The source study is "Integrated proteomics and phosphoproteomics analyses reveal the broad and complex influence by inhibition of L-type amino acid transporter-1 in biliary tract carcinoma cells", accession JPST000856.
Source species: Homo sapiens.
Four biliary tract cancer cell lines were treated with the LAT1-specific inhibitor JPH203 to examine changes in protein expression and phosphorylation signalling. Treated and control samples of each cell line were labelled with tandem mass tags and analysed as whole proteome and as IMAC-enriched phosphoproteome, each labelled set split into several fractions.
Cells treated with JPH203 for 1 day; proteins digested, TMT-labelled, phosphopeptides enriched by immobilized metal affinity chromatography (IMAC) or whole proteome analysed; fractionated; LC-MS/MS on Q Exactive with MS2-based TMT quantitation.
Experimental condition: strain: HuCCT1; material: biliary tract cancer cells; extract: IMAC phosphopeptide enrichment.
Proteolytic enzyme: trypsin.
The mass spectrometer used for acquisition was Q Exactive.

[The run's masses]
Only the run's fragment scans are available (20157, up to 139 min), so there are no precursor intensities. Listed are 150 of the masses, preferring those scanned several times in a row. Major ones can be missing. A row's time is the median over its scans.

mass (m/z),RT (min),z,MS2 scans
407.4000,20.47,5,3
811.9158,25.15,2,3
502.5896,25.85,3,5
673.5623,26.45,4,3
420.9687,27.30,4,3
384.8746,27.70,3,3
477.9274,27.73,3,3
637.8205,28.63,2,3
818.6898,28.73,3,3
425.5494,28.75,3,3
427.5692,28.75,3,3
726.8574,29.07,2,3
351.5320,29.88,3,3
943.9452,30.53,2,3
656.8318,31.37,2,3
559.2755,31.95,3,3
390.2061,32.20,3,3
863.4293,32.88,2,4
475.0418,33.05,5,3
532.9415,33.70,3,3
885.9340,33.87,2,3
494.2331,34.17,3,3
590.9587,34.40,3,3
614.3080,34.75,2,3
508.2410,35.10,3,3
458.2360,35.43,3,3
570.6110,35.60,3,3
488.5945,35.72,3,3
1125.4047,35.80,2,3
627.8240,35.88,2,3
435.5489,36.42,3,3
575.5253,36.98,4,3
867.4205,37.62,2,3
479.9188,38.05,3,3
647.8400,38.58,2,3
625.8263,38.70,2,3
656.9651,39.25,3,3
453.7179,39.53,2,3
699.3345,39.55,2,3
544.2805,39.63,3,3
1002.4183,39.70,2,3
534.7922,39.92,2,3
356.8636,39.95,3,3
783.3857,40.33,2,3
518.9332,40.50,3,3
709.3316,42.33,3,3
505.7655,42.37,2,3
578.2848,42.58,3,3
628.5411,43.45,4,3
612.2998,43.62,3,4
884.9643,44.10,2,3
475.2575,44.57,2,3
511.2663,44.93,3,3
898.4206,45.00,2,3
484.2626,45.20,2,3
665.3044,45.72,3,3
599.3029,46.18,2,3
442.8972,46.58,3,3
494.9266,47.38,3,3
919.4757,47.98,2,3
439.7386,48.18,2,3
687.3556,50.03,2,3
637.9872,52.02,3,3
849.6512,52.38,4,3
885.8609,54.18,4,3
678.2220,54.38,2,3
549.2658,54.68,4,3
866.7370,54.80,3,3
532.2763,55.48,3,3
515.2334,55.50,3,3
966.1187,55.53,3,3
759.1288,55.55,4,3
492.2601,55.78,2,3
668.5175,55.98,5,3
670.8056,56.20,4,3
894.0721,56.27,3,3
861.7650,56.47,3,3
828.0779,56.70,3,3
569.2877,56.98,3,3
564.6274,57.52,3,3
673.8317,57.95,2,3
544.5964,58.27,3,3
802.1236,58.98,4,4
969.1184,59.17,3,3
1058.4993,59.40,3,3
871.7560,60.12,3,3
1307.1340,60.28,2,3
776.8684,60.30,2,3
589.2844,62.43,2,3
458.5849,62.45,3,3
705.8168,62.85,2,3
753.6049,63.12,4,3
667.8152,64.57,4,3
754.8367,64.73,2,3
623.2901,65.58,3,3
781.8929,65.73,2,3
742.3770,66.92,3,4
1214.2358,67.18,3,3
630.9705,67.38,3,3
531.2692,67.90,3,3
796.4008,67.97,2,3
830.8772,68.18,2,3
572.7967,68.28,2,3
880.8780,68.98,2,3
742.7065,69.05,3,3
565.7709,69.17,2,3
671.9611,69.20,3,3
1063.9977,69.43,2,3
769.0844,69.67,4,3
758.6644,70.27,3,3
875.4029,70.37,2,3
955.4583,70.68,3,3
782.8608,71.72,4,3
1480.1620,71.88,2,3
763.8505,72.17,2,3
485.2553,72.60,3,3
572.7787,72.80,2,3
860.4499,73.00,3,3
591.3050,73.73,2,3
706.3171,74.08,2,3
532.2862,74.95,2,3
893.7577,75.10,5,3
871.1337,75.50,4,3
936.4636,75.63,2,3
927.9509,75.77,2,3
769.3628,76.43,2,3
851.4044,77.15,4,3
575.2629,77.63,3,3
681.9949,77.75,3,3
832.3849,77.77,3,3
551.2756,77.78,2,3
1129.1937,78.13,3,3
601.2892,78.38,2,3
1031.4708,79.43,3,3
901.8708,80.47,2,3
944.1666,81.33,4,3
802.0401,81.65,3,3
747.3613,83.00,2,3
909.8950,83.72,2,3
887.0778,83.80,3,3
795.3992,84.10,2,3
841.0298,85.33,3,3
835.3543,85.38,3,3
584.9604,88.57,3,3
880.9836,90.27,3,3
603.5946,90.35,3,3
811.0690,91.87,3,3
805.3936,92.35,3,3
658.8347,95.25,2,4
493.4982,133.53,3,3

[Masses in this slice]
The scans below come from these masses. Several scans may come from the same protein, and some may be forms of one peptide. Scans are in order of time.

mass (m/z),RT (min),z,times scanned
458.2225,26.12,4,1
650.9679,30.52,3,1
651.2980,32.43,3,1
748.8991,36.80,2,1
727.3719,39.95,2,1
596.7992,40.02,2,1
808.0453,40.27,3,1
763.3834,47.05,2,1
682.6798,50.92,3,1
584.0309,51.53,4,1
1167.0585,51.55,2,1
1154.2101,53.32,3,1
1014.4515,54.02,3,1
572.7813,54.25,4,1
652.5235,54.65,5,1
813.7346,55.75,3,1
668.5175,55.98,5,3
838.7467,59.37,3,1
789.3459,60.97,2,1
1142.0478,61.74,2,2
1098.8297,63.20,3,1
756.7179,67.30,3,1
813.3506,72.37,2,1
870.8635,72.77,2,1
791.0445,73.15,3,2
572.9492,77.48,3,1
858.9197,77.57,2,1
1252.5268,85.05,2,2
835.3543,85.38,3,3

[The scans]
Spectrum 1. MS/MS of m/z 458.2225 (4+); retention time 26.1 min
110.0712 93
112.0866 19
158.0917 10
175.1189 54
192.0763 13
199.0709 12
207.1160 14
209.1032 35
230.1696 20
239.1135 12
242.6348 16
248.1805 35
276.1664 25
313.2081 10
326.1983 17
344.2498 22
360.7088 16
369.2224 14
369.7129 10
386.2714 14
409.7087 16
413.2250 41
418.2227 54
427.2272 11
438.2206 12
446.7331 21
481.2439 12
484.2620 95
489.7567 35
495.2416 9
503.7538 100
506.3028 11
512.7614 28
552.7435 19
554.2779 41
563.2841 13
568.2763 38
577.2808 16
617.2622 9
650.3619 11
Candidate: [+229.1629]-RHQS[+79.9663]DGNEIAHTR
Posterior probability: 99%
From: Signal-induced proliferation-associated 1-like protein 1 (SIPA1L1, O43166)
Fragment ions: 110.0712 is Imm-H; 112.0866 is Imm-R-NH3; 158.0917 is y1-NH3; 175.1189 is y1; 207.1160 is y3 2+; 209.1032 is internal-AH; 230.1696 is intact tag; 239.1135 is internal-HT; 242.6348 is y4 2+; 276.1664 is y2; 326.1983 is b3 2+; 360.7088 is b4-H3PO4 2+; 386.2714 is b1; 413.2250 is y3; 418.2227 is b5-H3PO4 2+; 446.7331 is b6-H3PO4 2+; 484.2620 is y4; 503.7538 is b7-H3PO4 2+; 506.3028 is b2-NH3; 552.7435 is b7 2+; 568.2763 is b8-H3PO4 2+; 617.2622 is b8 2+

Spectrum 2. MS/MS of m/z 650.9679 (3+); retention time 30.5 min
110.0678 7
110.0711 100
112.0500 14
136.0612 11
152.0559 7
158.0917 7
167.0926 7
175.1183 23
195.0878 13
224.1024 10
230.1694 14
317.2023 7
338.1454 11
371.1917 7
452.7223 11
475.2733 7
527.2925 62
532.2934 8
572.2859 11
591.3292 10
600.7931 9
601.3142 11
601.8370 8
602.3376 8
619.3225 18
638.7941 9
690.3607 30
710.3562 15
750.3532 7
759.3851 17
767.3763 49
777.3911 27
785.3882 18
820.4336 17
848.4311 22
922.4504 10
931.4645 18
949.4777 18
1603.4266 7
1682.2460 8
Candidate: unassigned

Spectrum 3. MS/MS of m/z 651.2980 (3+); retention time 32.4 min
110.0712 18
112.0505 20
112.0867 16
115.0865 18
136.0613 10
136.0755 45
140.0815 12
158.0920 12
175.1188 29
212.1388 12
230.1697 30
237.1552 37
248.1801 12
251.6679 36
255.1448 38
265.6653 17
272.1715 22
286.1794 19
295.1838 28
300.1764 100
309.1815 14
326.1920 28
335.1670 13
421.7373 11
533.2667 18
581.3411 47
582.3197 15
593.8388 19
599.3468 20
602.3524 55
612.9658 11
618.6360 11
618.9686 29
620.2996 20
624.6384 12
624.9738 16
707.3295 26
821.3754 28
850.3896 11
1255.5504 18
Candidate: [+229.1629]-SRGS[+79.9663]PSSYNSSSSSPR
Posterior probability: 98%
From: Epsin-3 (EPN3, Q9H201)
Fragment ions: 112.0867 is Imm-R-NH3; 136.0755 is Imm-Y; 158.0920 is y1-NH3; 175.1188 is y1; 230.1697 is intact tag; 237.1552 is b2 2+; 255.1448 is y2-NH3; 265.6653 is b3 2+; 272.1715 is y2; 300.1764 is b4-H3PO4 2+; 533.2667 is y5; 599.3468 is b4-H3PO4; 618.6360 is p-H3PO4 3+; 620.2996 is y6; 707.3295 is y7; 821.3754 is y8; 1255.5504 is y12

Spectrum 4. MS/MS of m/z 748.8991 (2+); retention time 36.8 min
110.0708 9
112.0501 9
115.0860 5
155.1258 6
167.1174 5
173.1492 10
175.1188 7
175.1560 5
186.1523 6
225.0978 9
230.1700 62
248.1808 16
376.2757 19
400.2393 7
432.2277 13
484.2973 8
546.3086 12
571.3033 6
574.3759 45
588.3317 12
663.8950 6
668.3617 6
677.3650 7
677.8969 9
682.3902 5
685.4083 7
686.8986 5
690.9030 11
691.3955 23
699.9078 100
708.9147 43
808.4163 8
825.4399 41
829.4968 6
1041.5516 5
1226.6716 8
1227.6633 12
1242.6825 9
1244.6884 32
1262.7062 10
Candidate: [+229.1629]-SDRGPT[+79.9663]PTK[+229.1629]
Posterior probability: 95%
From: Signal-induced proliferation-associated 1-like protein 1 (SIPA1L1, O43166)
Fragment ions: 230.1700 is intact tag; 376.2757 is y1; 432.2277 is b2; 484.2973 is y7-H3PO4 2+; 571.3033 is b3-NH3; 574.3759 is y3; 588.3317 is b3; 699.9078 is p-H3PO4 2+; 825.4399 is b6-H3PO4

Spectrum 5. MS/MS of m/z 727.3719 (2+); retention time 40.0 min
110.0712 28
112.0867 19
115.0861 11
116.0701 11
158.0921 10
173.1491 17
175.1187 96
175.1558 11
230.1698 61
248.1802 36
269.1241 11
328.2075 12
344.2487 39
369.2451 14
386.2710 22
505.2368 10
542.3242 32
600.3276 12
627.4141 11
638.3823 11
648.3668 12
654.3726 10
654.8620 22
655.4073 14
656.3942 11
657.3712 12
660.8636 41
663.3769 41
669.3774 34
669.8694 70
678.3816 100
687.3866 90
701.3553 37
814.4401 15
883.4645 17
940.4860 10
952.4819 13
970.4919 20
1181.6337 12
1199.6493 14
Candidate: [+229.1629]-RSS[+79.9663]LPVSNER
Posterior probability: 95%
From: Intermembrane lipid transfer protein VPS13D (VPS13D, Q5THJ4)
Fragment ions: 112.0867 is Imm-R-NH3; 158.0921 is y1-NH3; 175.1187 is y1; 230.1698 is intact tag; 386.2710 is b1; 505.2368 is y4; 542.3242 is b3-H3PO4; 655.4073 is b4-H3PO4; 678.3816 is p-H3PO4 2+; 701.3553 is y6; 814.4401 is y7; 883.4645 is y8-H3PO4; 970.4919 is y9-H3PO4

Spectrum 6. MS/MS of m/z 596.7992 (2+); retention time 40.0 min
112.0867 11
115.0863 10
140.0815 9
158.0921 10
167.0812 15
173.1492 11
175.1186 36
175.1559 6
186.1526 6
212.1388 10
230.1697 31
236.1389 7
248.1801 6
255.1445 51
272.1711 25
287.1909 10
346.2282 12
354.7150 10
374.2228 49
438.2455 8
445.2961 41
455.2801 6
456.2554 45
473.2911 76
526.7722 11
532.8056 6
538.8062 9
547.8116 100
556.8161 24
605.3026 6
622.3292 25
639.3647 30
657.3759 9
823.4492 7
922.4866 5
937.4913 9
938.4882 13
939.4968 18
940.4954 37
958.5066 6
Candidate: [+229.1629]-GSVPS[+79.9663]PSPR
Posterior probability: 85%
Lower-ranked matches: [+229.1629]-GSVPSPS[+79.9663]PR - 15%
From: Mediator of RNA polymerase II transcription subunit 26 (MED26, O95402)
Fragment ions, taking the likeliest candidate: 112.0867 is Imm-R-NH3; 158.0921 is y1-NH3; 175.1186 is y1; 230.1697 is intact tag; 255.1445 is y2-NH3; 272.1711 is y2; 287.1909 is b1; 346.2282 is a2; 374.2228 is b2; 438.2455 is y4-H2O; 445.2961 is a3; 455.2801 is b3-H2O; 456.2554 is y4; 473.2911 is b3; 547.8116 is p-H3PO4 2+; 622.3292 is y6-H3PO4; 639.3647 is b5-H3PO4; 823.4492 is b7-H3PO4

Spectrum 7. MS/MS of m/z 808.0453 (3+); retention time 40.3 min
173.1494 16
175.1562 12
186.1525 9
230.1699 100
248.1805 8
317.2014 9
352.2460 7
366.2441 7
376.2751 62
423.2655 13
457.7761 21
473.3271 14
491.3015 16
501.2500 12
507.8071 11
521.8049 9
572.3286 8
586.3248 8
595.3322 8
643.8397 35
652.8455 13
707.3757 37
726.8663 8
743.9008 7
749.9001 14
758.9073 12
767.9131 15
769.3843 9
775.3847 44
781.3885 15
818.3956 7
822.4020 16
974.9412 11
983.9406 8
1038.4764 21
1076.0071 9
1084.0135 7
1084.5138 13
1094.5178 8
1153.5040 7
Candidate: [+229.1629]-SGK[+229.1629]NS[+79.9663]QEDSEDSEDK[+229.1629]
Posterior probability: 99%
From: Nuclear ubiquitous casein and cyclin-dependent kinase substrate 1 (NUCKS1, Q9H1E3)
Fragment ions: 230.1699 is intact tag; 317.2014 is b1; 366.2441 is b3 2+; 376.2751 is y1; 423.2655 is b4 2+; 457.7761 is b5-H3PO4 2+; 491.3015 is y2; 521.8049 is b6-H3PO4 2+; 586.3248 is b7-H3PO4 2+; 643.8397 is b8-H3PO4 2+; 707.3757 is y4; 775.3847 is p-H3PO4 3+; 822.4020 is y5; 974.9412 is b14-H3PO4 2+; 1038.4764 is y7; 1153.5040 is y8

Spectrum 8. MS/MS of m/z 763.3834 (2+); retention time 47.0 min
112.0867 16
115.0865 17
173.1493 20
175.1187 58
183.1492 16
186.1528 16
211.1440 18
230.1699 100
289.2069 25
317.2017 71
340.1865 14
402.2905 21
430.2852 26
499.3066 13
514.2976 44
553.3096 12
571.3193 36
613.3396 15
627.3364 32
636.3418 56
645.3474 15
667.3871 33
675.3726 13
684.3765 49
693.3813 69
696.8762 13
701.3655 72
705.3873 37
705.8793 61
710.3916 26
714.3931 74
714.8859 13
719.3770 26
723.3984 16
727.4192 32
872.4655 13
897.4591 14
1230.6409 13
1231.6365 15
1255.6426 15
Candidate: [+229.1629]-SIS[+79.9663]SDGRPLER
Posterior probability: 65%
Lower-ranked matches: [+229.1629]-SISS[+79.9663]DGRPLER - 35%
From: Signal-induced proliferation-associated 1-like protein 1 (SIPA1L1, O43166)
Fragment ions, taking the likeliest candidate: 112.0867 is Imm-R-NH3; 175.1187 is y1; 230.1699 is intact tag; 289.2069 is a1; 317.2017 is b1; 340.1865 is internal-PLE; 402.2905 is a2; 430.2852 is b2; 499.3066 is b3-H3PO4; 514.2976 is y4; 627.3364 is b10-H3PO4 2+; 701.3655 is b5-H3PO4; 710.3916 is y6-NH3; 714.3931 is p-H3PO4 2+; 727.4192 is y6

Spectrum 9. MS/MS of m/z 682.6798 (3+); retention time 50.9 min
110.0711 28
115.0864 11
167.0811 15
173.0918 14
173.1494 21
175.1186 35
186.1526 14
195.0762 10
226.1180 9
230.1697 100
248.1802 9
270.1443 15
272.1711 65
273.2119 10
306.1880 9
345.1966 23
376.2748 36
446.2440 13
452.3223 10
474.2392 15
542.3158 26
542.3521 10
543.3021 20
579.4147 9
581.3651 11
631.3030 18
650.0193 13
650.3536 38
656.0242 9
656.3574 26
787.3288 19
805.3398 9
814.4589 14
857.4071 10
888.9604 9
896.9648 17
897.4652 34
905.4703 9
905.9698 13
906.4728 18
Candidate: [+229.1629]-DEES[+79.9663]DEEAVK[+229.1629]K[+229.1629]
Posterior probability: 99%
From: U4/U6 small nuclear ribonucleoprotein Prp3 (PRPF3, O43395)
Fragment ions: 230.1697 is intact tag; 345.1966 is b1; 376.2748 is y1; 446.2440 is a2; 452.3223 is y4 2+; 474.2392 is b2; 581.3651 is y6 2+; 650.0193 is p-H3PO4 3+; 787.3288 is b5-H3PO4

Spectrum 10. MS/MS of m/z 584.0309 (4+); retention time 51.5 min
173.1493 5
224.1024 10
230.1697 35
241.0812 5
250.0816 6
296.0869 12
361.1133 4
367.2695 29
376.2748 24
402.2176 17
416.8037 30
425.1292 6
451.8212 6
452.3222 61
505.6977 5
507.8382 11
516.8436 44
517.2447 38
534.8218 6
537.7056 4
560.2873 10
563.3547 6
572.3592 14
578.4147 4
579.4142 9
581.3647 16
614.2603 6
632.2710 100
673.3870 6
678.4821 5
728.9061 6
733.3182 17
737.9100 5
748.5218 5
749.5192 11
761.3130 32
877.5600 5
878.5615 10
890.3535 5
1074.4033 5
Against scan 9, the neutral mass is about 287.08 Da heavier. Recurring here: that scan's y1, y4 2+ and y6 2+. Moved by the same mass: that scan's b1 to 632.2710 (b4 here), b2 to 761.3130 (b5 here).
Candidate: [+229.1629]-GDDDEES[+79.9663]DEEAVK[+229.1629]K[+229.1629]
Posterior probability: 99%
From: U4/U6 small nuclear ribonucleoprotein Prp3 (PRPF3, O43395)
Fragment ions: 230.1697 is intact tag; 367.2695 is y2 2+; 376.2748 is y1; 402.2176 is b2; 416.8037 is y3 2+; 452.3222 is y4 2+; 507.8382 is y5-H2O 2+; 516.8436 is y5 2+; 517.2447 is b3; 572.3592 is y6-H2O 2+; 581.3647 is y6 2+; 614.2603 is b4-H2O; 632.2710 is b4; 673.3870 is y8-H3PO4 2+; 733.3182 is a5; 737.9100 is y9-H3PO4 2+; 761.3130 is b5; 890.3535 is b6; 1074.4033 is b8-H3PO4

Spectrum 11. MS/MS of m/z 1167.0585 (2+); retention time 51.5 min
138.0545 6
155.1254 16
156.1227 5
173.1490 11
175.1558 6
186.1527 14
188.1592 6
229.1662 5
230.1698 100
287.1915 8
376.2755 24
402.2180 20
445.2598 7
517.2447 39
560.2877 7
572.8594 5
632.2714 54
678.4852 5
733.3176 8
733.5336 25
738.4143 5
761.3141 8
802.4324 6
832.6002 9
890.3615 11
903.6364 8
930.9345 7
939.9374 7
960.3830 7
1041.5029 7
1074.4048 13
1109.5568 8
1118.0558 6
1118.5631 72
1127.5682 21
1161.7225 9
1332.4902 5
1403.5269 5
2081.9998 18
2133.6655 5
The same neutral mass as scan 10, in a different charge state and at about the same time. Shared peaks include that scan's b2, b3, b4, b5, b6 and y1.
Candidate: [+229.1629]-GDDDEES[+79.9663]DEEAVK[+229.1629]K[+229.1629]
Posterior probability: 99%
From: U4/U6 small nuclear ribonucleoprotein Prp3 (PRPF3, O43395)
Fragment ions: 230.1698 is intact tag; 287.1915 is b1; 376.2755 is y1; 402.2180 is b2; 517.2447 is b3; 632.2714 is b4; 733.3176 is a5; 733.5336 is y2; 761.3141 is b5; 802.4324 is y10-H3PO4 2+; 832.6002 is y3; 890.3615 is b6; 903.6364 is y4; 1074.4048 is b8-H3PO4; 1118.0558 is p-H3PO4 2+; 1161.7225 is y6; 1332.4902 is b10-H3PO4; 1403.5269 is b11-H3PO4

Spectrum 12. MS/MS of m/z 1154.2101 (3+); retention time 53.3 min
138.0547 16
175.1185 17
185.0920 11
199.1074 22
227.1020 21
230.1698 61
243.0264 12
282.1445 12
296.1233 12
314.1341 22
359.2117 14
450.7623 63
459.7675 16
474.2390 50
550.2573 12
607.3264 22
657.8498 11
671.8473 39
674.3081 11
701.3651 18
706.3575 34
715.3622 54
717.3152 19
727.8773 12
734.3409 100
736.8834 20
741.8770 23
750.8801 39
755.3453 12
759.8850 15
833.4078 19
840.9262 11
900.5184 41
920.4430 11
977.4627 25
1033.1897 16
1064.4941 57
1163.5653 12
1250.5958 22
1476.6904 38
Candidate: [+229.1629]-EDK[+229.1629]S[+79.9663]PSEESAPTTSPESVSGSVPSSGSSGR
Posterior probability: 90%
Lower-ranked matches: [+229.1629]-EDK[+229.1629]SPS[+79.9663]EESAPTTSPESVSGSVPSSGSSGR - 5%
From: UV excision repair protein RAD23 homolog A (RAD23A, P54725)
Fragment ions, taking the likeliest candidate: 175.1185 is y1; 185.0920 is internal-PS; 199.1074 is internal-PT; 227.1020 is internal-PE; 230.1698 is intact tag; 296.1233 is internal-PSE-H2O; 314.1341 is internal-PSE; 359.2117 is b1; 450.7623 is b4-H3PO4 2+; 474.2390 is b2; 550.2573 is y6; 607.3264 is b7-H3PO4 2+; 671.8473 is b8-H3PO4 2+; 715.3622 is b9-H3PO4 2+; 717.3152 is y8-NH3; 734.3409 is y8; 750.8801 is b10-H3PO4 2+; 755.3453 is b9-H2O 2+; 833.4078 is y9; 900.5184 is b4-H3PO4; 920.4430 is y10; 977.4627 is y11; 1064.4941 is y12; 1163.5653 is y13; 1250.5958 is y14; 1476.6904 is y16

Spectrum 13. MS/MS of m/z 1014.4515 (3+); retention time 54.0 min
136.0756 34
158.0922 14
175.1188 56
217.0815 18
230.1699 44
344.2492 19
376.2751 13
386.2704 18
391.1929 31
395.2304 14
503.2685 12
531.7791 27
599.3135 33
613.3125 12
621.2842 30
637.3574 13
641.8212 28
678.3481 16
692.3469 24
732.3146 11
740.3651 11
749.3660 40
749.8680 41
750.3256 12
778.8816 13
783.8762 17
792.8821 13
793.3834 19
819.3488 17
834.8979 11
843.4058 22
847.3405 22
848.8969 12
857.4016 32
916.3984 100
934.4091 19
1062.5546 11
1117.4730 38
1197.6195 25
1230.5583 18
Candidate: [+229.1629]-RGPNYTSGYGTNSELSNPS[+79.9663]ETESER
Posterior probability: 90%
Lower-ranked matches: [+229.1629]-RGPNYTSGYGTNSELS[+79.9663]NPSETESER - 5%
From: RNA-binding protein FXR1 (FXR1, P51114)
Fragment ions, taking the likeliest candidate: 136.0756 is Imm-Y; 158.0922 is y1-NH3; 175.1188 is y1; 217.0815 is internal-SE; 230.1699 is intact tag; 386.2704 is b1; 391.1929 is y3; 503.2685 is b7 2+; 531.7791 is b8 2+; 613.3125 is b9 2+; 621.2842 is y5; 637.3574 is b4-NH3; 641.8212 is b10 2+; 692.3469 is b11 2+; 732.3146 is y6-H2O; 740.3651 is b12-H2O 2+; 749.3660 is b12 2+; 749.8680 is b12 2+ 13C; 750.3256 is y6; 783.8762 is b13-H2O 2+; 792.8821 is b13 2+; 793.3834 is b13 2+ 13C; 819.3488 is y7-H3PO4; 848.8969 is b14-NH3 2+; 857.4016 is b14 2+; 916.3984 is y8-H3PO4; 1062.5546 is b8; 1117.4730 is y10-H3PO4; 1230.5583 is y11-H3PO4

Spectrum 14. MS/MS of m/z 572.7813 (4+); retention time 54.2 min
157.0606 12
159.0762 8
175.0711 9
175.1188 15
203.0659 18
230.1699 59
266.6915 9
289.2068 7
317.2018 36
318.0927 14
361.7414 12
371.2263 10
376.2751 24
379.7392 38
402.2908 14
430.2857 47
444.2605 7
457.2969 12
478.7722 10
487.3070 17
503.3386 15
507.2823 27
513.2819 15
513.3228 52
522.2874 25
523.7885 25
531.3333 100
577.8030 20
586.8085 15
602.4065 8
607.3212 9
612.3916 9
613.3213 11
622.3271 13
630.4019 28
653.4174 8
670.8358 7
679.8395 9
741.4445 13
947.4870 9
Candidate: [+229.1629]-SLTVSDDAESS[+79.9663]EPERK[+229.1629]
Posterior probability: 85%
Lower-ranked matches: [+229.1629]-SLTVSDDAES[+79.9663]SEPERK[+229.1629] - 10%
From: Biorientation of chromosomes in cell division protein 1-like 1 (BOD1L1, Q8NFC6)
Fragment ions, taking the likeliest candidate: 175.0711 is internal-SD-CO; 203.0659 is internal-SD; 230.1699 is intact tag; 266.6915 is y2 2+; 289.2068 is a1; 317.2018 is b1; 318.0927 is internal-SDD; 371.2263 is y4-NH3 2+; 376.2751 is y1; 379.7392 is y4 2+; 402.2908 is a2; 430.2857 is b2; 444.2605 is y5 2+; 478.7722 is y6-H3PO4 2+; 503.3386 is a3; 513.3228 is b3-H2O; 522.2874 is y7-H3PO4 2+; 531.3333 is b3; 586.8085 is y8-H3PO4 2+; 602.4065 is a4; 612.3916 is b4-H2O; 622.3271 is y9-H3PO4 2+; 630.4019 is b4; 679.8395 is y10-H3PO4 2+; 741.4445 is y4-NH3; 947.4870 is b7

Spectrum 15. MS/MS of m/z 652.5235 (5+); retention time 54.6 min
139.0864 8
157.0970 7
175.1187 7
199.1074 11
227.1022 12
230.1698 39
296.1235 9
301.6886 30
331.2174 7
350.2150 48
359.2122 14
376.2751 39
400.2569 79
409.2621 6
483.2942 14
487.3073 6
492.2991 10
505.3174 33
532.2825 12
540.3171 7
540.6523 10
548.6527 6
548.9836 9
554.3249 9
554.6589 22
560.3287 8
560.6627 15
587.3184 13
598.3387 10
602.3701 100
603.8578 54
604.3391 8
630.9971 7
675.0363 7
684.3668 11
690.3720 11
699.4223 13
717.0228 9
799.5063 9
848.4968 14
Candidate: [+229.1629]-EK[+229.1629]T[+79.9663]PSPK[+229.1629]EEDEEPES[+79.9663]PPEK[+229.1629]
Posterior probability: 60%
Lower-ranked matches: [+229.1629]-EK[+229.1629]TPS[+79.9663]PK[+229.1629]EEDEEPES[+79.9663]PPEK[+229.1629] - 20%; [+229.1629]-EK[+229.1629]T[+79.9663]PS[+79.9663]PK[+229.1629]EEDEEPESPPEK[+229.1629] - 10%
From: Nuclear ubiquitous casein and cyclin-dependent kinase substrate 1 (NUCKS1, Q9H1E3)
Fragment ions, taking the likeliest candidate: 199.1074 is internal-EP-CO; 227.1022 is internal-EP; 230.1698 is intact tag; 301.6886 is y3 2+; 331.2174 is a1; 350.2150 is y4 2+; 359.2122 is b1; 376.2751 is y1; 400.2569 is b3-H3PO4 2+; 487.3073 is y2-H2O; 492.2991 is b5-H3PO4 2+; 505.3174 is y2; 532.2825 is b5-H2O 2+; 602.3701 is y3; 699.4223 is y4; 799.5063 is b3-H3PO4; 848.4968 is b9-H3PO4 2+

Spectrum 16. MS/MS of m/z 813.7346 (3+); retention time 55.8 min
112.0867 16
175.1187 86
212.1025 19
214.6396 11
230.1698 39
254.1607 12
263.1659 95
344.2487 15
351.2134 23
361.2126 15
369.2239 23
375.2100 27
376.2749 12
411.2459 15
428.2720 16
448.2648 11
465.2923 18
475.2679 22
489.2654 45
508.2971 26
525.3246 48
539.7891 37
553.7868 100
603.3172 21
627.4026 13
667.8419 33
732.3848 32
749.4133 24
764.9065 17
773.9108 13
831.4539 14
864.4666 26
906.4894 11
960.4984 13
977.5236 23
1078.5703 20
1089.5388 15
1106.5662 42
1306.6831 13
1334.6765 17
Candidate: [+229.1629]-RSFEVEEVETPNST[+79.9663]PPRR
Posterior probability: 85%
Lower-ranked matches: [+229.1629]-RSFEVEEVETPNS[+79.9663]TPPRR - 10%
From: Septin-9 (SEPTIN9, Q9UHD8)
Fragment ions, taking the likeliest candidate: 112.0867 is Imm-R-NH3; 175.1187 is y1; 212.1025 is internal-PN; 214.6396 is y3 2+; 230.1698 is intact tag; 254.1607 is internal-PR; 263.1659 is y4 2+; 351.2134 is internal-PPR; 375.2100 is b4 2+; 411.2459 is y3-NH3; 428.2720 is y3; 489.2654 is b6 2+; 508.2971 is y4-NH3; 525.3246 is y4; 553.7868 is b7 2+; 603.3172 is b8 2+; 667.8419 is b9 2+; 732.3848 is b4-NH3; 749.4133 is b4; 831.4539 is b5-NH3; 906.4894 is y8-H3PO4; 960.4984 is b6-NH3; 977.5236 is b6; 1078.5703 is a7; 1089.5388 is b7-NH3; 1106.5662 is b7; 1306.6831 is a9; 1334.6765 is b9

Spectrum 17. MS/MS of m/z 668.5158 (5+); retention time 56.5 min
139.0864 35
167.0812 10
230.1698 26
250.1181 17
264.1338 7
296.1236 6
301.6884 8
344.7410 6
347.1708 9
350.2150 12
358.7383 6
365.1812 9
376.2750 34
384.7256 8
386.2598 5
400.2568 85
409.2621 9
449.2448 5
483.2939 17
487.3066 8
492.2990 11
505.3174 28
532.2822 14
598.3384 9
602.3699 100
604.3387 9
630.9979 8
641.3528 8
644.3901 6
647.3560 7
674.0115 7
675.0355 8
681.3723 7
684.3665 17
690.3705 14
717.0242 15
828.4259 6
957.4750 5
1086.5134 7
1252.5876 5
Candidate: [+229.1629]-EK[+229.1629]T[+79.9663]PS[+79.9663]PK[+229.1629]EEDEEPES[+79.9663]PPEK[+229.1629]
Posterior probability: 80%
Lower-ranked matches: other - 20%
From: Nuclear ubiquitous casein and cyclin-dependent kinase substrate 1 (NUCKS1, Q9H1E3), if the peptide is right
Fragment ions: 230.1698 is intact tag; 301.6884 is y3 2+; 350.2150 is y4 2+; 358.7383 is b2 2+; 376.2750 is y1; 384.7256 is y5-H3PO4 2+; 400.2568 is b3-H3PO4 2+; 449.2448 is b3 2+; 487.3066 is y2-H2O; 505.3174 is y2; 532.2822 is b5-H3PO4 2+; 602.3699 is y3; 828.4259 is internal-PK[+229.1629]EED; 957.4750 is internal-PK[+229.1629]EEDE

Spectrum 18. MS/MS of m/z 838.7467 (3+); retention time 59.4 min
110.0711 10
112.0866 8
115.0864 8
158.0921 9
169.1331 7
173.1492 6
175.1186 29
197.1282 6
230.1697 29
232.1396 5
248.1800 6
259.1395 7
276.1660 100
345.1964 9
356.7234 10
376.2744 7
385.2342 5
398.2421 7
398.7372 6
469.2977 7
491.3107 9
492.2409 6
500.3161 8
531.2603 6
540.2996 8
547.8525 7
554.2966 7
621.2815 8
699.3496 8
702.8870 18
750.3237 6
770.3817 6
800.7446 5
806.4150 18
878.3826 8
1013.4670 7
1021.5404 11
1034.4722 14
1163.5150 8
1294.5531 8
Candidate: [+229.1629]-RRTS[+79.9663]TPVIMEGVQEETDTR
Posterior probability: 60%
Lower-ranked matches: [+229.1629]-RRT[+79.9663]STPVIMEGVQEETDTR - 25%; [+229.1629]-RRTST[+79.9663]PVIMEGVQEETDTR - 10%
From: Biorientation of chromosomes in cell division protein 1-like 1 (BOD1L1, Q8NFC6)
Fragment ions, taking the likeliest candidate: 112.0866 is Imm-R-NH3; 158.0921 is y1-NH3; 169.1331 is internal-PV-CO; 175.1186 is y1; 197.1282 is internal-PV; 230.1697 is intact tag; 259.1395 is y2-NH3; 276.1660 is y2; 356.7234 is b4-H3PO4 2+; 492.2409 is y4; 554.2966 is b7 2+; 621.2815 is y5; 750.3237 is y6; 878.3826 is y7; 1034.4722 is y9; 1163.5150 is y10; 1294.5531 is y11

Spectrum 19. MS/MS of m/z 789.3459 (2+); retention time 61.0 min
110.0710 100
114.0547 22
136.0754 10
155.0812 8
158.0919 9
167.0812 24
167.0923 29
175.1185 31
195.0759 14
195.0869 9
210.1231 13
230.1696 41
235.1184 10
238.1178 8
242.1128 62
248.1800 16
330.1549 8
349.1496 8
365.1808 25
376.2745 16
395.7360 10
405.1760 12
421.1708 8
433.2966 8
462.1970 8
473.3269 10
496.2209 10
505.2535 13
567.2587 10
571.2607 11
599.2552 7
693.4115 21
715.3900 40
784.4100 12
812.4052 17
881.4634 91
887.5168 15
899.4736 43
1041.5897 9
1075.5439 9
Candidate: [+42.0106]-AQYGHPS[+79.9663]PLGMAAR
Posterior probability: 90%
From: Ubiquitin-associated and SH3 domain-containing protein B (UBASH3B, Q8TF42)
Fragment ions: 110.0710 is Imm-H; 114.0547 is b1; 136.0754 is Imm-Y; 158.0919 is y1-NH3; 167.0923 is internal-GH-CO; 175.1185 is y1; 195.0869 is internal-GH; 235.1184 is internal-HP; 242.1128 is b2; 349.1496 is internal-QYG; 405.1760 is b3; 462.1970 is b4; 505.2535 is y5; 571.2607 is a5; 599.2552 is b5; 715.3900 is y7; 784.4100 is y8-H3PO4; 881.4634 is y9-H3PO4; 1075.5439 is y11-H3PO4

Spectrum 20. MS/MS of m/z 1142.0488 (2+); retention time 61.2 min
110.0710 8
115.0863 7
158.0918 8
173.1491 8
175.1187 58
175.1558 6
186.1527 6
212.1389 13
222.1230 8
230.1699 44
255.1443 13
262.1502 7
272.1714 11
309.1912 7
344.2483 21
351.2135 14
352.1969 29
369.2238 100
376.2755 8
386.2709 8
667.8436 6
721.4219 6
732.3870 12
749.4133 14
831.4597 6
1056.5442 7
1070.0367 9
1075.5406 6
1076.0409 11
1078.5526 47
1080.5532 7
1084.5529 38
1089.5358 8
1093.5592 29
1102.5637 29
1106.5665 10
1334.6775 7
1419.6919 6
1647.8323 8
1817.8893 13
Against scan 16, this peptide measures about 156.10 Da lighter. Recurring here: that scan's b4, b7, b9, b9 2+ and y1. Moved by the same mass: that scan's y3 to 272.1714 (y2 here), y4 to 369.2238 (y3 here).
Candidate: [+229.1629]-RSFEVEEVETPNST[+79.9663]PPR
Posterior probability: 75%
Lower-ranked matches: [+229.1629]-RSFEVEEVETPNS[+79.9663]TPPR - 10%; [+229.1629]-RSFEVEEVET[+79.9663]PNSTPPR - 5%
From: Septin-9 (SEPTIN9, Q9UHD8)
Fragment ions, taking the likeliest candidate: 158.0918 is y1-NH3; 175.1187 is y1; 230.1699 is intact tag; 255.1443 is y2-NH3; 272.1714 is y2; 351.2135 is y3-H2O; 352.1969 is y3-NH3; 369.2238 is y3; 386.2709 is b1; 667.8436 is b9 2+; 721.4219 is a4; 732.3870 is b4-NH3; 749.4133 is b4; 831.4597 is b5-NH3; 1089.5358 is b7-NH3; 1106.5665 is b7; 1334.6775 is b9

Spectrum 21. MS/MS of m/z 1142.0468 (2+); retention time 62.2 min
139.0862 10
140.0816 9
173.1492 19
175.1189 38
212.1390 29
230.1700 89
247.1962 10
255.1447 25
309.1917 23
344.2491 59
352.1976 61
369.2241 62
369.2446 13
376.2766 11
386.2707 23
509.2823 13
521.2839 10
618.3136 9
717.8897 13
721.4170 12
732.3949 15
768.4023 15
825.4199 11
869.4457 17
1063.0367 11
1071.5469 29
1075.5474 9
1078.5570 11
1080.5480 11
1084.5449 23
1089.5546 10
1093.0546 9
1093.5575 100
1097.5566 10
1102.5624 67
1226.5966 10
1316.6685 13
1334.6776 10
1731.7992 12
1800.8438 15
Candidate: [+229.1629]-RS[+79.9663]FEVEEVETPNSTPPR
Posterior probability: 90%
From: Septin-9 (SEPTIN9, Q9UHD8)
Fragment ions: 175.1189 is y1; 230.1700 is intact tag; 255.1447 is y2-NH3; 352.1976 is y3-NH3; 369.2241 is y3; 386.2707 is b1; 768.4023 is y7; 869.4457 is y8; 1093.0546 is p-H3PO4 2+; 1097.5566 is y10; 1226.5966 is y11; 1316.6685 is b9-H3PO4

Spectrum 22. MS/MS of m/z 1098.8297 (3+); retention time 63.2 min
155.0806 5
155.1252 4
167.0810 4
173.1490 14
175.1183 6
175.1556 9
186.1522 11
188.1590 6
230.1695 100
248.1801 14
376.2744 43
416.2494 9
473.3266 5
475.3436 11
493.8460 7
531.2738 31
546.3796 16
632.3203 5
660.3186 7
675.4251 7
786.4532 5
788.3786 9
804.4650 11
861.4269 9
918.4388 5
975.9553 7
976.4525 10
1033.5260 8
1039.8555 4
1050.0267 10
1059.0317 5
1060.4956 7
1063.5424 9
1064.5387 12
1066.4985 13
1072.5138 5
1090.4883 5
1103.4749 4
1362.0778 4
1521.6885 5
Candidate: [+229.1629]-WDEQTSNTK[+229.1629]GDDDEES[+79.9663]DEEAVK[+229.1629]
Posterior probability: 98%
From: U4/U6 small nuclear ribonucleoprotein Prp3 (PRPF3, O43395)
Fragment ions: 230.1695 is intact tag; 376.2744 is y1; 416.2494 is b1; 475.3436 is y2; 531.2738 is b2; 546.3796 is y3; 632.3203 is a3; 660.3186 is b3; 675.4251 is y4; 786.4532 is y5-H2O; 788.3786 is b4; 804.4650 is y5; 918.4388 is b12 2+; 975.9553 is b13 2+; 976.4525 is b6; 1090.4883 is b7

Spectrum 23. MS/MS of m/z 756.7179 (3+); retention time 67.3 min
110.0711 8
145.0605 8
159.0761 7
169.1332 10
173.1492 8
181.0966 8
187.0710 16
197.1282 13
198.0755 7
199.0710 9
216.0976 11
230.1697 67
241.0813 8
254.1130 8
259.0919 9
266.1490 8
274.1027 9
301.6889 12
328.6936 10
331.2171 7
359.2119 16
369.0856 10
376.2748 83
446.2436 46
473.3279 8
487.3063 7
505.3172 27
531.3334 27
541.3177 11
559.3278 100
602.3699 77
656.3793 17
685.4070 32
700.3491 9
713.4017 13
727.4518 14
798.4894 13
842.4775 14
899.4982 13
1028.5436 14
Candidate: [+229.1629]-ESLPVSGEESQLT[+79.9663]PEK[+229.1629]
Posterior probability: 99%
From: A-kinase anchor protein 11 (AKAP11, Q9UKA4)
Fragment ions: 145.0605 is internal-SG; 159.0761 is internal-GE-CO; 169.1332 is internal-PV-CO; 187.0710 is internal-GE; 197.1282 is internal-PV; 216.0976 is internal-SQ; 230.1697 is intact tag; 241.0813 is internal-EE-H2O; 259.0919 is internal-EE; 274.1027 is internal-SGE; 301.6889 is y3 2+; 331.2171 is a1; 359.2119 is b1; 376.2748 is y1; 446.2436 is b2; 487.3063 is y2-H2O; 505.3172 is y2; 531.3334 is a3; 541.3177 is b3-H2O; 559.3278 is b3; 602.3699 is y3; 656.3793 is b4; 685.4070 is y4-H3PO4; 798.4894 is y5-H3PO4; 842.4775 is b6; 899.4982 is b7; 1028.5436 is b8

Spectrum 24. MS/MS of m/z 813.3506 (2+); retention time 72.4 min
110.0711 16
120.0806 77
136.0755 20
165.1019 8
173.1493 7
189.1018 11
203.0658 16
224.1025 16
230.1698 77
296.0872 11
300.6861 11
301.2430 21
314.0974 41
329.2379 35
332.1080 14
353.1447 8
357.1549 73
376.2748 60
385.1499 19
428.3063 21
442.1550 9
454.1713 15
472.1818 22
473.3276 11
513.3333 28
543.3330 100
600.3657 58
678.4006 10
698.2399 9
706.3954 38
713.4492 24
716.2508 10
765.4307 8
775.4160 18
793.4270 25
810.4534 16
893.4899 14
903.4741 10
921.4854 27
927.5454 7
Candidate: [+229.1629]-VVDYSQFQES[+79.9663]D
Posterior probability: 99%
From: Nuclear ubiquitous casein and cyclin-dependent kinase substrate 1 (NUCKS1, Q9H1E3)
Fragment ions: 120.0806 is Imm-F; 136.0755 is Imm-Y; 203.0658 is y2-H3PO4; 230.1698 is intact tag; 301.2430 is a1; 329.2379 is b1; 332.1080 is y3-H3PO4; 428.3063 is b2; 543.3330 is b3; 678.4006 is a4; 706.3954 is b4; 765.4307 is a5; 775.4160 is b5-H2O; 793.4270 is b5; 893.4899 is a6; 903.4741 is b6-H2O; 921.4854 is b6

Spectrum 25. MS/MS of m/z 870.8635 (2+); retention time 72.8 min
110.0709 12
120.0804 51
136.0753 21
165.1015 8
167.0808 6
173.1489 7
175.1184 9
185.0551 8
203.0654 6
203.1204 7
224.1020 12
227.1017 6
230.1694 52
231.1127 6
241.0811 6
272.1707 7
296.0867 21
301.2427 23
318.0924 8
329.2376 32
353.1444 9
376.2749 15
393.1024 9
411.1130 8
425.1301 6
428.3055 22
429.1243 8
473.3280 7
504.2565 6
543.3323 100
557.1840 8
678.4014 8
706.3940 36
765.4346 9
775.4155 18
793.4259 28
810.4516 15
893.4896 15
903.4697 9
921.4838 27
Against scan 24, the neutral mass is about 115.03 Da heavier. The peaks in common include scan 24's b1, b2, b3, b4, b5 and b6.
Candidate: [+229.1629]-VVDYSQFQES[+79.9663]DD
Posterior probability: 99%
From: Nuclear ubiquitous casein and cyclin-dependent kinase substrate 1 (NUCKS1, Q9H1E3)
Fragment ions: 120.0804 is Imm-F; 136.0753 is Imm-Y; 230.1694 is intact tag; 301.2427 is a1; 318.0924 is y3-H3PO4; 329.2376 is b1; 428.3055 is b2; 543.3323 is b3; 678.4014 is a4; 706.3940 is b4; 765.4346 is a5; 775.4155 is b5-H2O; 793.4259 is b5; 893.4896 is a6; 903.4697 is b6-H2O; 921.4838 is b6

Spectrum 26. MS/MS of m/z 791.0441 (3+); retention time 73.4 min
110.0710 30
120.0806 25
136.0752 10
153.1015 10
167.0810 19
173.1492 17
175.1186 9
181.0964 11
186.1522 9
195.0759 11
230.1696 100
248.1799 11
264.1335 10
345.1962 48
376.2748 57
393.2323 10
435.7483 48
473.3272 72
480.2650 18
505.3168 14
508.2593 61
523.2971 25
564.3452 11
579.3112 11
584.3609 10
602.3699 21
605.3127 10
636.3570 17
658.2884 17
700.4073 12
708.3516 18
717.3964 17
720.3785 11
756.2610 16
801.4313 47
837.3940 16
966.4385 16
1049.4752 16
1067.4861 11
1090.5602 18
Candidate: [+229.1629]-DYPLT[+79.9663]PPPS[+79.9663]PTVDEPK[+229.1629]
Posterior probability: 70%
Lower-ranked matches: [+229.1629]-DYPLT[+79.9663]PPPSPT[+79.9663]VDEPK[+229.1629] - 25%
From: Intermembrane lipid transfer protein VPS13D (VPS13D, Q5THJ4)
Fragment ions, taking the likeliest candidate: 136.0752 is Imm-Y; 230.1696 is intact tag; 345.1962 is b1; 376.2748 is y1; 473.3272 is y2; 480.2650 is a2; 508.2593 is b2; 584.3609 is y3-H2O; 602.3699 is y3; 605.3127 is b3; 717.3964 is y4; 801.4313 is b5-H3PO4

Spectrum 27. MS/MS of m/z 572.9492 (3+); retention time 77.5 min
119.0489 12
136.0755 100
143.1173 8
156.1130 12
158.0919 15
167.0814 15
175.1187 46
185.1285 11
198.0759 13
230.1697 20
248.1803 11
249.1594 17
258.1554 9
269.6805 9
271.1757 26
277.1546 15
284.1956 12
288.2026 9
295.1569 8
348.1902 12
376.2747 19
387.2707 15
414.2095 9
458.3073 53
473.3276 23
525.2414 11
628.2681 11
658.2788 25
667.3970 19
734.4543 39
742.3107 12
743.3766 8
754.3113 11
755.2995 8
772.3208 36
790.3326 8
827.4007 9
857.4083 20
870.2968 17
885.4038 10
Candidate: [+229.1629]-K[+229.1629]M[+15.9949]LT[+79.9663]Y[+79.9663]DRR
Posterior probability: 90%
From: DNA polymerase zeta catalytic subunit (REV3L, O60673)
Fragment ions: 136.0755 is Imm-Y; 158.0919 is y1-NH3; 175.1187 is y1; 230.1697 is intact tag; 734.4543 is b2; 772.3208 is y5-H3PO4; 870.2968 is y5; 885.4038 is y6-H3PO4

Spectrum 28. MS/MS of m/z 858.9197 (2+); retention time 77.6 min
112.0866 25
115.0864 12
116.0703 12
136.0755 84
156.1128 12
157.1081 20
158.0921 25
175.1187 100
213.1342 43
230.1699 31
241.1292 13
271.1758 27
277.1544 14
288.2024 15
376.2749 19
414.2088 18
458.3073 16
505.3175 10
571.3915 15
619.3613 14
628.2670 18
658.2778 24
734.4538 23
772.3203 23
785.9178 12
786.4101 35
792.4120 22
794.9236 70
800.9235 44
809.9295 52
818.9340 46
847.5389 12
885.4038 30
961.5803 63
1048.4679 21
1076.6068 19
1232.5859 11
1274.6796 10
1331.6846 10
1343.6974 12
Candidate: [+229.1629]-K[+229.1629]M[+15.9949]LT[+79.9663]Y[+79.9663]DRR
Posterior probability: 90%
From: DNA polymerase zeta catalytic subunit (REV3L, O60673)
Fragment ions: 112.0866 is Imm-R-NH3; 136.0755 is Imm-Y; 157.1081 is y1-H2O; 158.0921 is y1-NH3; 175.1187 is y1; 230.1699 is intact tag; 734.4538 is b2; 772.3203 is y5-H3PO4; 809.9295 is p-H3PO4 2+; 847.5389 is b3; 885.4038 is y6-H3PO4

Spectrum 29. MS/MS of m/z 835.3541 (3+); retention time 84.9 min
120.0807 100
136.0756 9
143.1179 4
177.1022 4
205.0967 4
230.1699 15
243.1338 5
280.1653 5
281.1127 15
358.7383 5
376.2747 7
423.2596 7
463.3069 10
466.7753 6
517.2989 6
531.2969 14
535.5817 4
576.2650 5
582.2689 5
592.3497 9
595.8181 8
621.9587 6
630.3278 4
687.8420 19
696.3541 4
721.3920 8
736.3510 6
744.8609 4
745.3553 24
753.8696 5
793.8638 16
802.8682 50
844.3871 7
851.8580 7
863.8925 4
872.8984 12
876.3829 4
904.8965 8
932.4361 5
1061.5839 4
Candidate: [+229.1629]-K[+229.1629]EESEES[+79.9663]DDDM[+15.9949]GFGLFD
Posterior probability: 99%
From: Large ribosomal subunit protein P2 (RPLP2, P05387) (or a close relative)
Fragment ions: 120.0807 is Imm-F; 177.1022 is internal-GF-CO; 205.0967 is internal-GF; 230.1699 is intact tag; 281.1127 is y2; 358.7383 is b2 2+; 423.2596 is b3 2+; 466.7753 is b4 2+; 531.2969 is b5 2+; 595.8181 is b6 2+; 630.3278 is b7-H3PO4 2+; 687.8420 is b8-H3PO4 2+; 745.3553 is b9-H3PO4 2+; 802.8682 is b10-H3PO4 2+; 851.8580 is b10 2+; 876.3829 is b11-H3PO4 2+; 904.8965 is b12-H3PO4 2+; 1061.5839 is b5

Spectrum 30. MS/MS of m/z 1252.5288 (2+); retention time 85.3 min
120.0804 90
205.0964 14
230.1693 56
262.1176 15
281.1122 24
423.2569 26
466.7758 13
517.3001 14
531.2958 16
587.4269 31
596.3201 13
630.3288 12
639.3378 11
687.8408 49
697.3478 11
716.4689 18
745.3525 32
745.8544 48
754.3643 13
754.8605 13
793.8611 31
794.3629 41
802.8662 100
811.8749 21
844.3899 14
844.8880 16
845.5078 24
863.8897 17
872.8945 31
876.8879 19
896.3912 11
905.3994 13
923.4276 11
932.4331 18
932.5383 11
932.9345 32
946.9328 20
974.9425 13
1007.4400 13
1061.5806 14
Candidate: [+229.1629]-K[+229.1629]EESEES[+79.9663]DDDM[+15.9949]GFGLFD
Posterior probability: 99%
From: Large ribosomal subunit protein P2 (RPLP2, P05387) (or a close relative)
Fragment ions: 120.0804 is Imm-F; 230.1693 is intact tag; 262.1176 is internal-GFG; 281.1122 is y2; 587.4269 is b1; 687.8408 is b8-H3PO4 2+; 716.4689 is b2; 745.3525 is b9-H3PO4 2+; 745.8544 is b9-H3PO4 2+ 13C; 802.8662 is b10-H3PO4 2+; 845.5078 is b3; 932.5383 is b4; 1061.5806 is b5

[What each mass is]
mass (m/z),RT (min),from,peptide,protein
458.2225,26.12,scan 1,[+229.1629]-RHQS[+79.9663]DGNEIAHTR,SIPA1L1
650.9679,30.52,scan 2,unassigned,-
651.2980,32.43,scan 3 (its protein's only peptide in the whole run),[+229.1629]-SRGS[+79.9663]PSSYNSSSSSPR,EPN3 (rests on one peptide)
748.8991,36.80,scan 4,[+229.1629]-SDRGPT[+79.9663]PTK[+229.1629],SIPA1L1
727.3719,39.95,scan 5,[+229.1629]-RSS[+79.9663]LPVSNER,VPS13D
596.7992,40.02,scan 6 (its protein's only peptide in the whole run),[+229.1629]-GSVPS[+79.9663]PSPR (site uncertain),MED26 (rests on one peptide)
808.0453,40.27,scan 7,[+229.1629]-SGK[+229.1629]NS[+79.9663]QEDSEDSEDK[+229.1629],NUCKS1
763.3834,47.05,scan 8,[+229.1629]-SIS[+79.9663]SDGRPLER (site uncertain),SIPA1L1
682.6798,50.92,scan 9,[+229.1629]-DEES[+79.9663]DEEAVK[+229.1629]K[+229.1629],PRPF3
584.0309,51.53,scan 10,[+229.1629]-GDDDEES[+79.9663]DEEAVK[+229.1629]K[+229.1629],PRPF3
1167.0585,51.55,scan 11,[+229.1629]-GDDDEES[+79.9663]DEEAVK[+229.1629]K[+229.1629],PRPF3
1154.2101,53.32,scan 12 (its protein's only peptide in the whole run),[+229.1629]-EDK[+229.1629]S[+79.9663]PSEESAPTTSPESVSGSVPSSGSSGR (site uncertain),RAD23A (rests on one peptide)
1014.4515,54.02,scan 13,[+229.1629]-RGPNYTSGYGTNSELSNPS[+79.9663]ETESER (site uncertain),FXR1
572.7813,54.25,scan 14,[+229.1629]-SLTVSDDAESS[+79.9663]EPERK[+229.1629] (site uncertain),BOD1L1
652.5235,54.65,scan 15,[+229.1629]-EK[+229.1629]T[+79.9663]PSPK[+229.1629]EEDEEPES[+79.9663]PPEK[+229.1629] (site uncertain),NUCKS1
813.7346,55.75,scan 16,[+229.1629]-RSFEVEEVETPNST[+79.9663]PPRR (site uncertain),SEPTIN9
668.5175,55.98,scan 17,[+229.1629]-EK[+229.1629]T[+79.9663]PS[+79.9663]PK[+229.1629]EEDEEPES[+79.9663]PPEK[+229.1629] (uncertain),"NUCKS1, if the peptide is right"
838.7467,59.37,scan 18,[+229.1629]-RRTS[+79.9663]TPVIMEGVQEETDTR (site uncertain),BOD1L1
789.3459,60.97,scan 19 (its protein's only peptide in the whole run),[+42.0106]-AQYGHPS[+79.9663]PLGMAAR,UBASH3B (rests on one peptide)
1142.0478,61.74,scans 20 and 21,[+229.1629]-RS[+79.9663]FEVEEVETPNSTPPR,SEPTIN9
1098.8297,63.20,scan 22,[+229.1629]-WDEQTSNTK[+229.1629]GDDDEES[+79.9663]DEEAVK[+229.1629],PRPF3
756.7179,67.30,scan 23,[+229.1629]-ESLPVSGEESQLT[+79.9663]PEK[+229.1629],AKAP11
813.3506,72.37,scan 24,[+229.1629]-VVDYSQFQES[+79.9663]D,NUCKS1
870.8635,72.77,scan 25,[+229.1629]-VVDYSQFQES[+79.9663]DD,NUCKS1
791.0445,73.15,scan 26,[+229.1629]-DYPLT[+79.9663]PPPS[+79.9663]PTVDEPK[+229.1629] (site uncertain),VPS13D
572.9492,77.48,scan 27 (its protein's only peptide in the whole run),[+229.1629]-K[+229.1629]M[+15.9949]LT[+79.9663]Y[+79.9663]DRR,REV3L (rests on one peptide)
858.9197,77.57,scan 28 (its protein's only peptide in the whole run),[+229.1629]-K[+229.1629]M[+15.9949]LT[+79.9663]Y[+79.9663]DRR,REV3L (rests on one peptide)
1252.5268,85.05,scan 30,[+229.1629]-K[+229.1629]EESEES[+79.9663]DDDM[+15.9949]GFGLFD,RPLP2 (or a close relative)
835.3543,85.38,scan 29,[+229.1629]-K[+229.1629]EESEES[+79.9663]DDDM[+15.9949]GFGLFD,RPLP2 (or a close relative)

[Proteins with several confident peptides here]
- Scans 1, 4 and 8: 3 peptides of Signal-induced proliferation-associated 1-like protein 1 (SIPA1L1, O43166). These scans cover residues 234-242, 1114-1124 and 1505-1517 of its 1804 residues.
- Scans 5 and 26: 2 peptides of Intermembrane lipid transfer protein VPS13D (VPS13D, Q5THJ4). These scans cover residues 1757-1772 and 2453-2462 of its 4388 residues.
- Scans 7, 15, 24 and 25: 4 peptides of Nuclear ubiquitous casein and cyclin-dependent kinase substrate 1 (NUCKS1, Q9H1E3). These scans cover residues 10-21, 50-64 and 200-218 of its 243 residues. Scan 17 may belong here too.
- Scans 9, 10, 11 and 22: 3 peptides of U4/U6 small nuclear ribonucleoprotein Prp3 (PRPF3, O43395). These scans cover residues 604-626 of its 683 residues.
- Scans 14 and 18: 2 peptides of Biorientation of chromosomes in cell division protein 1-like 1 (BOD1L1, Q8NFC6). These scans cover residues 656-674 and 2954-2969 of its 3051 residues.
- Scans 16, 20 and 21: 2 peptides of Septin-9 (SEPTIN9, Q9UHD8). These scans cover residues 29-46 of its 586 residues.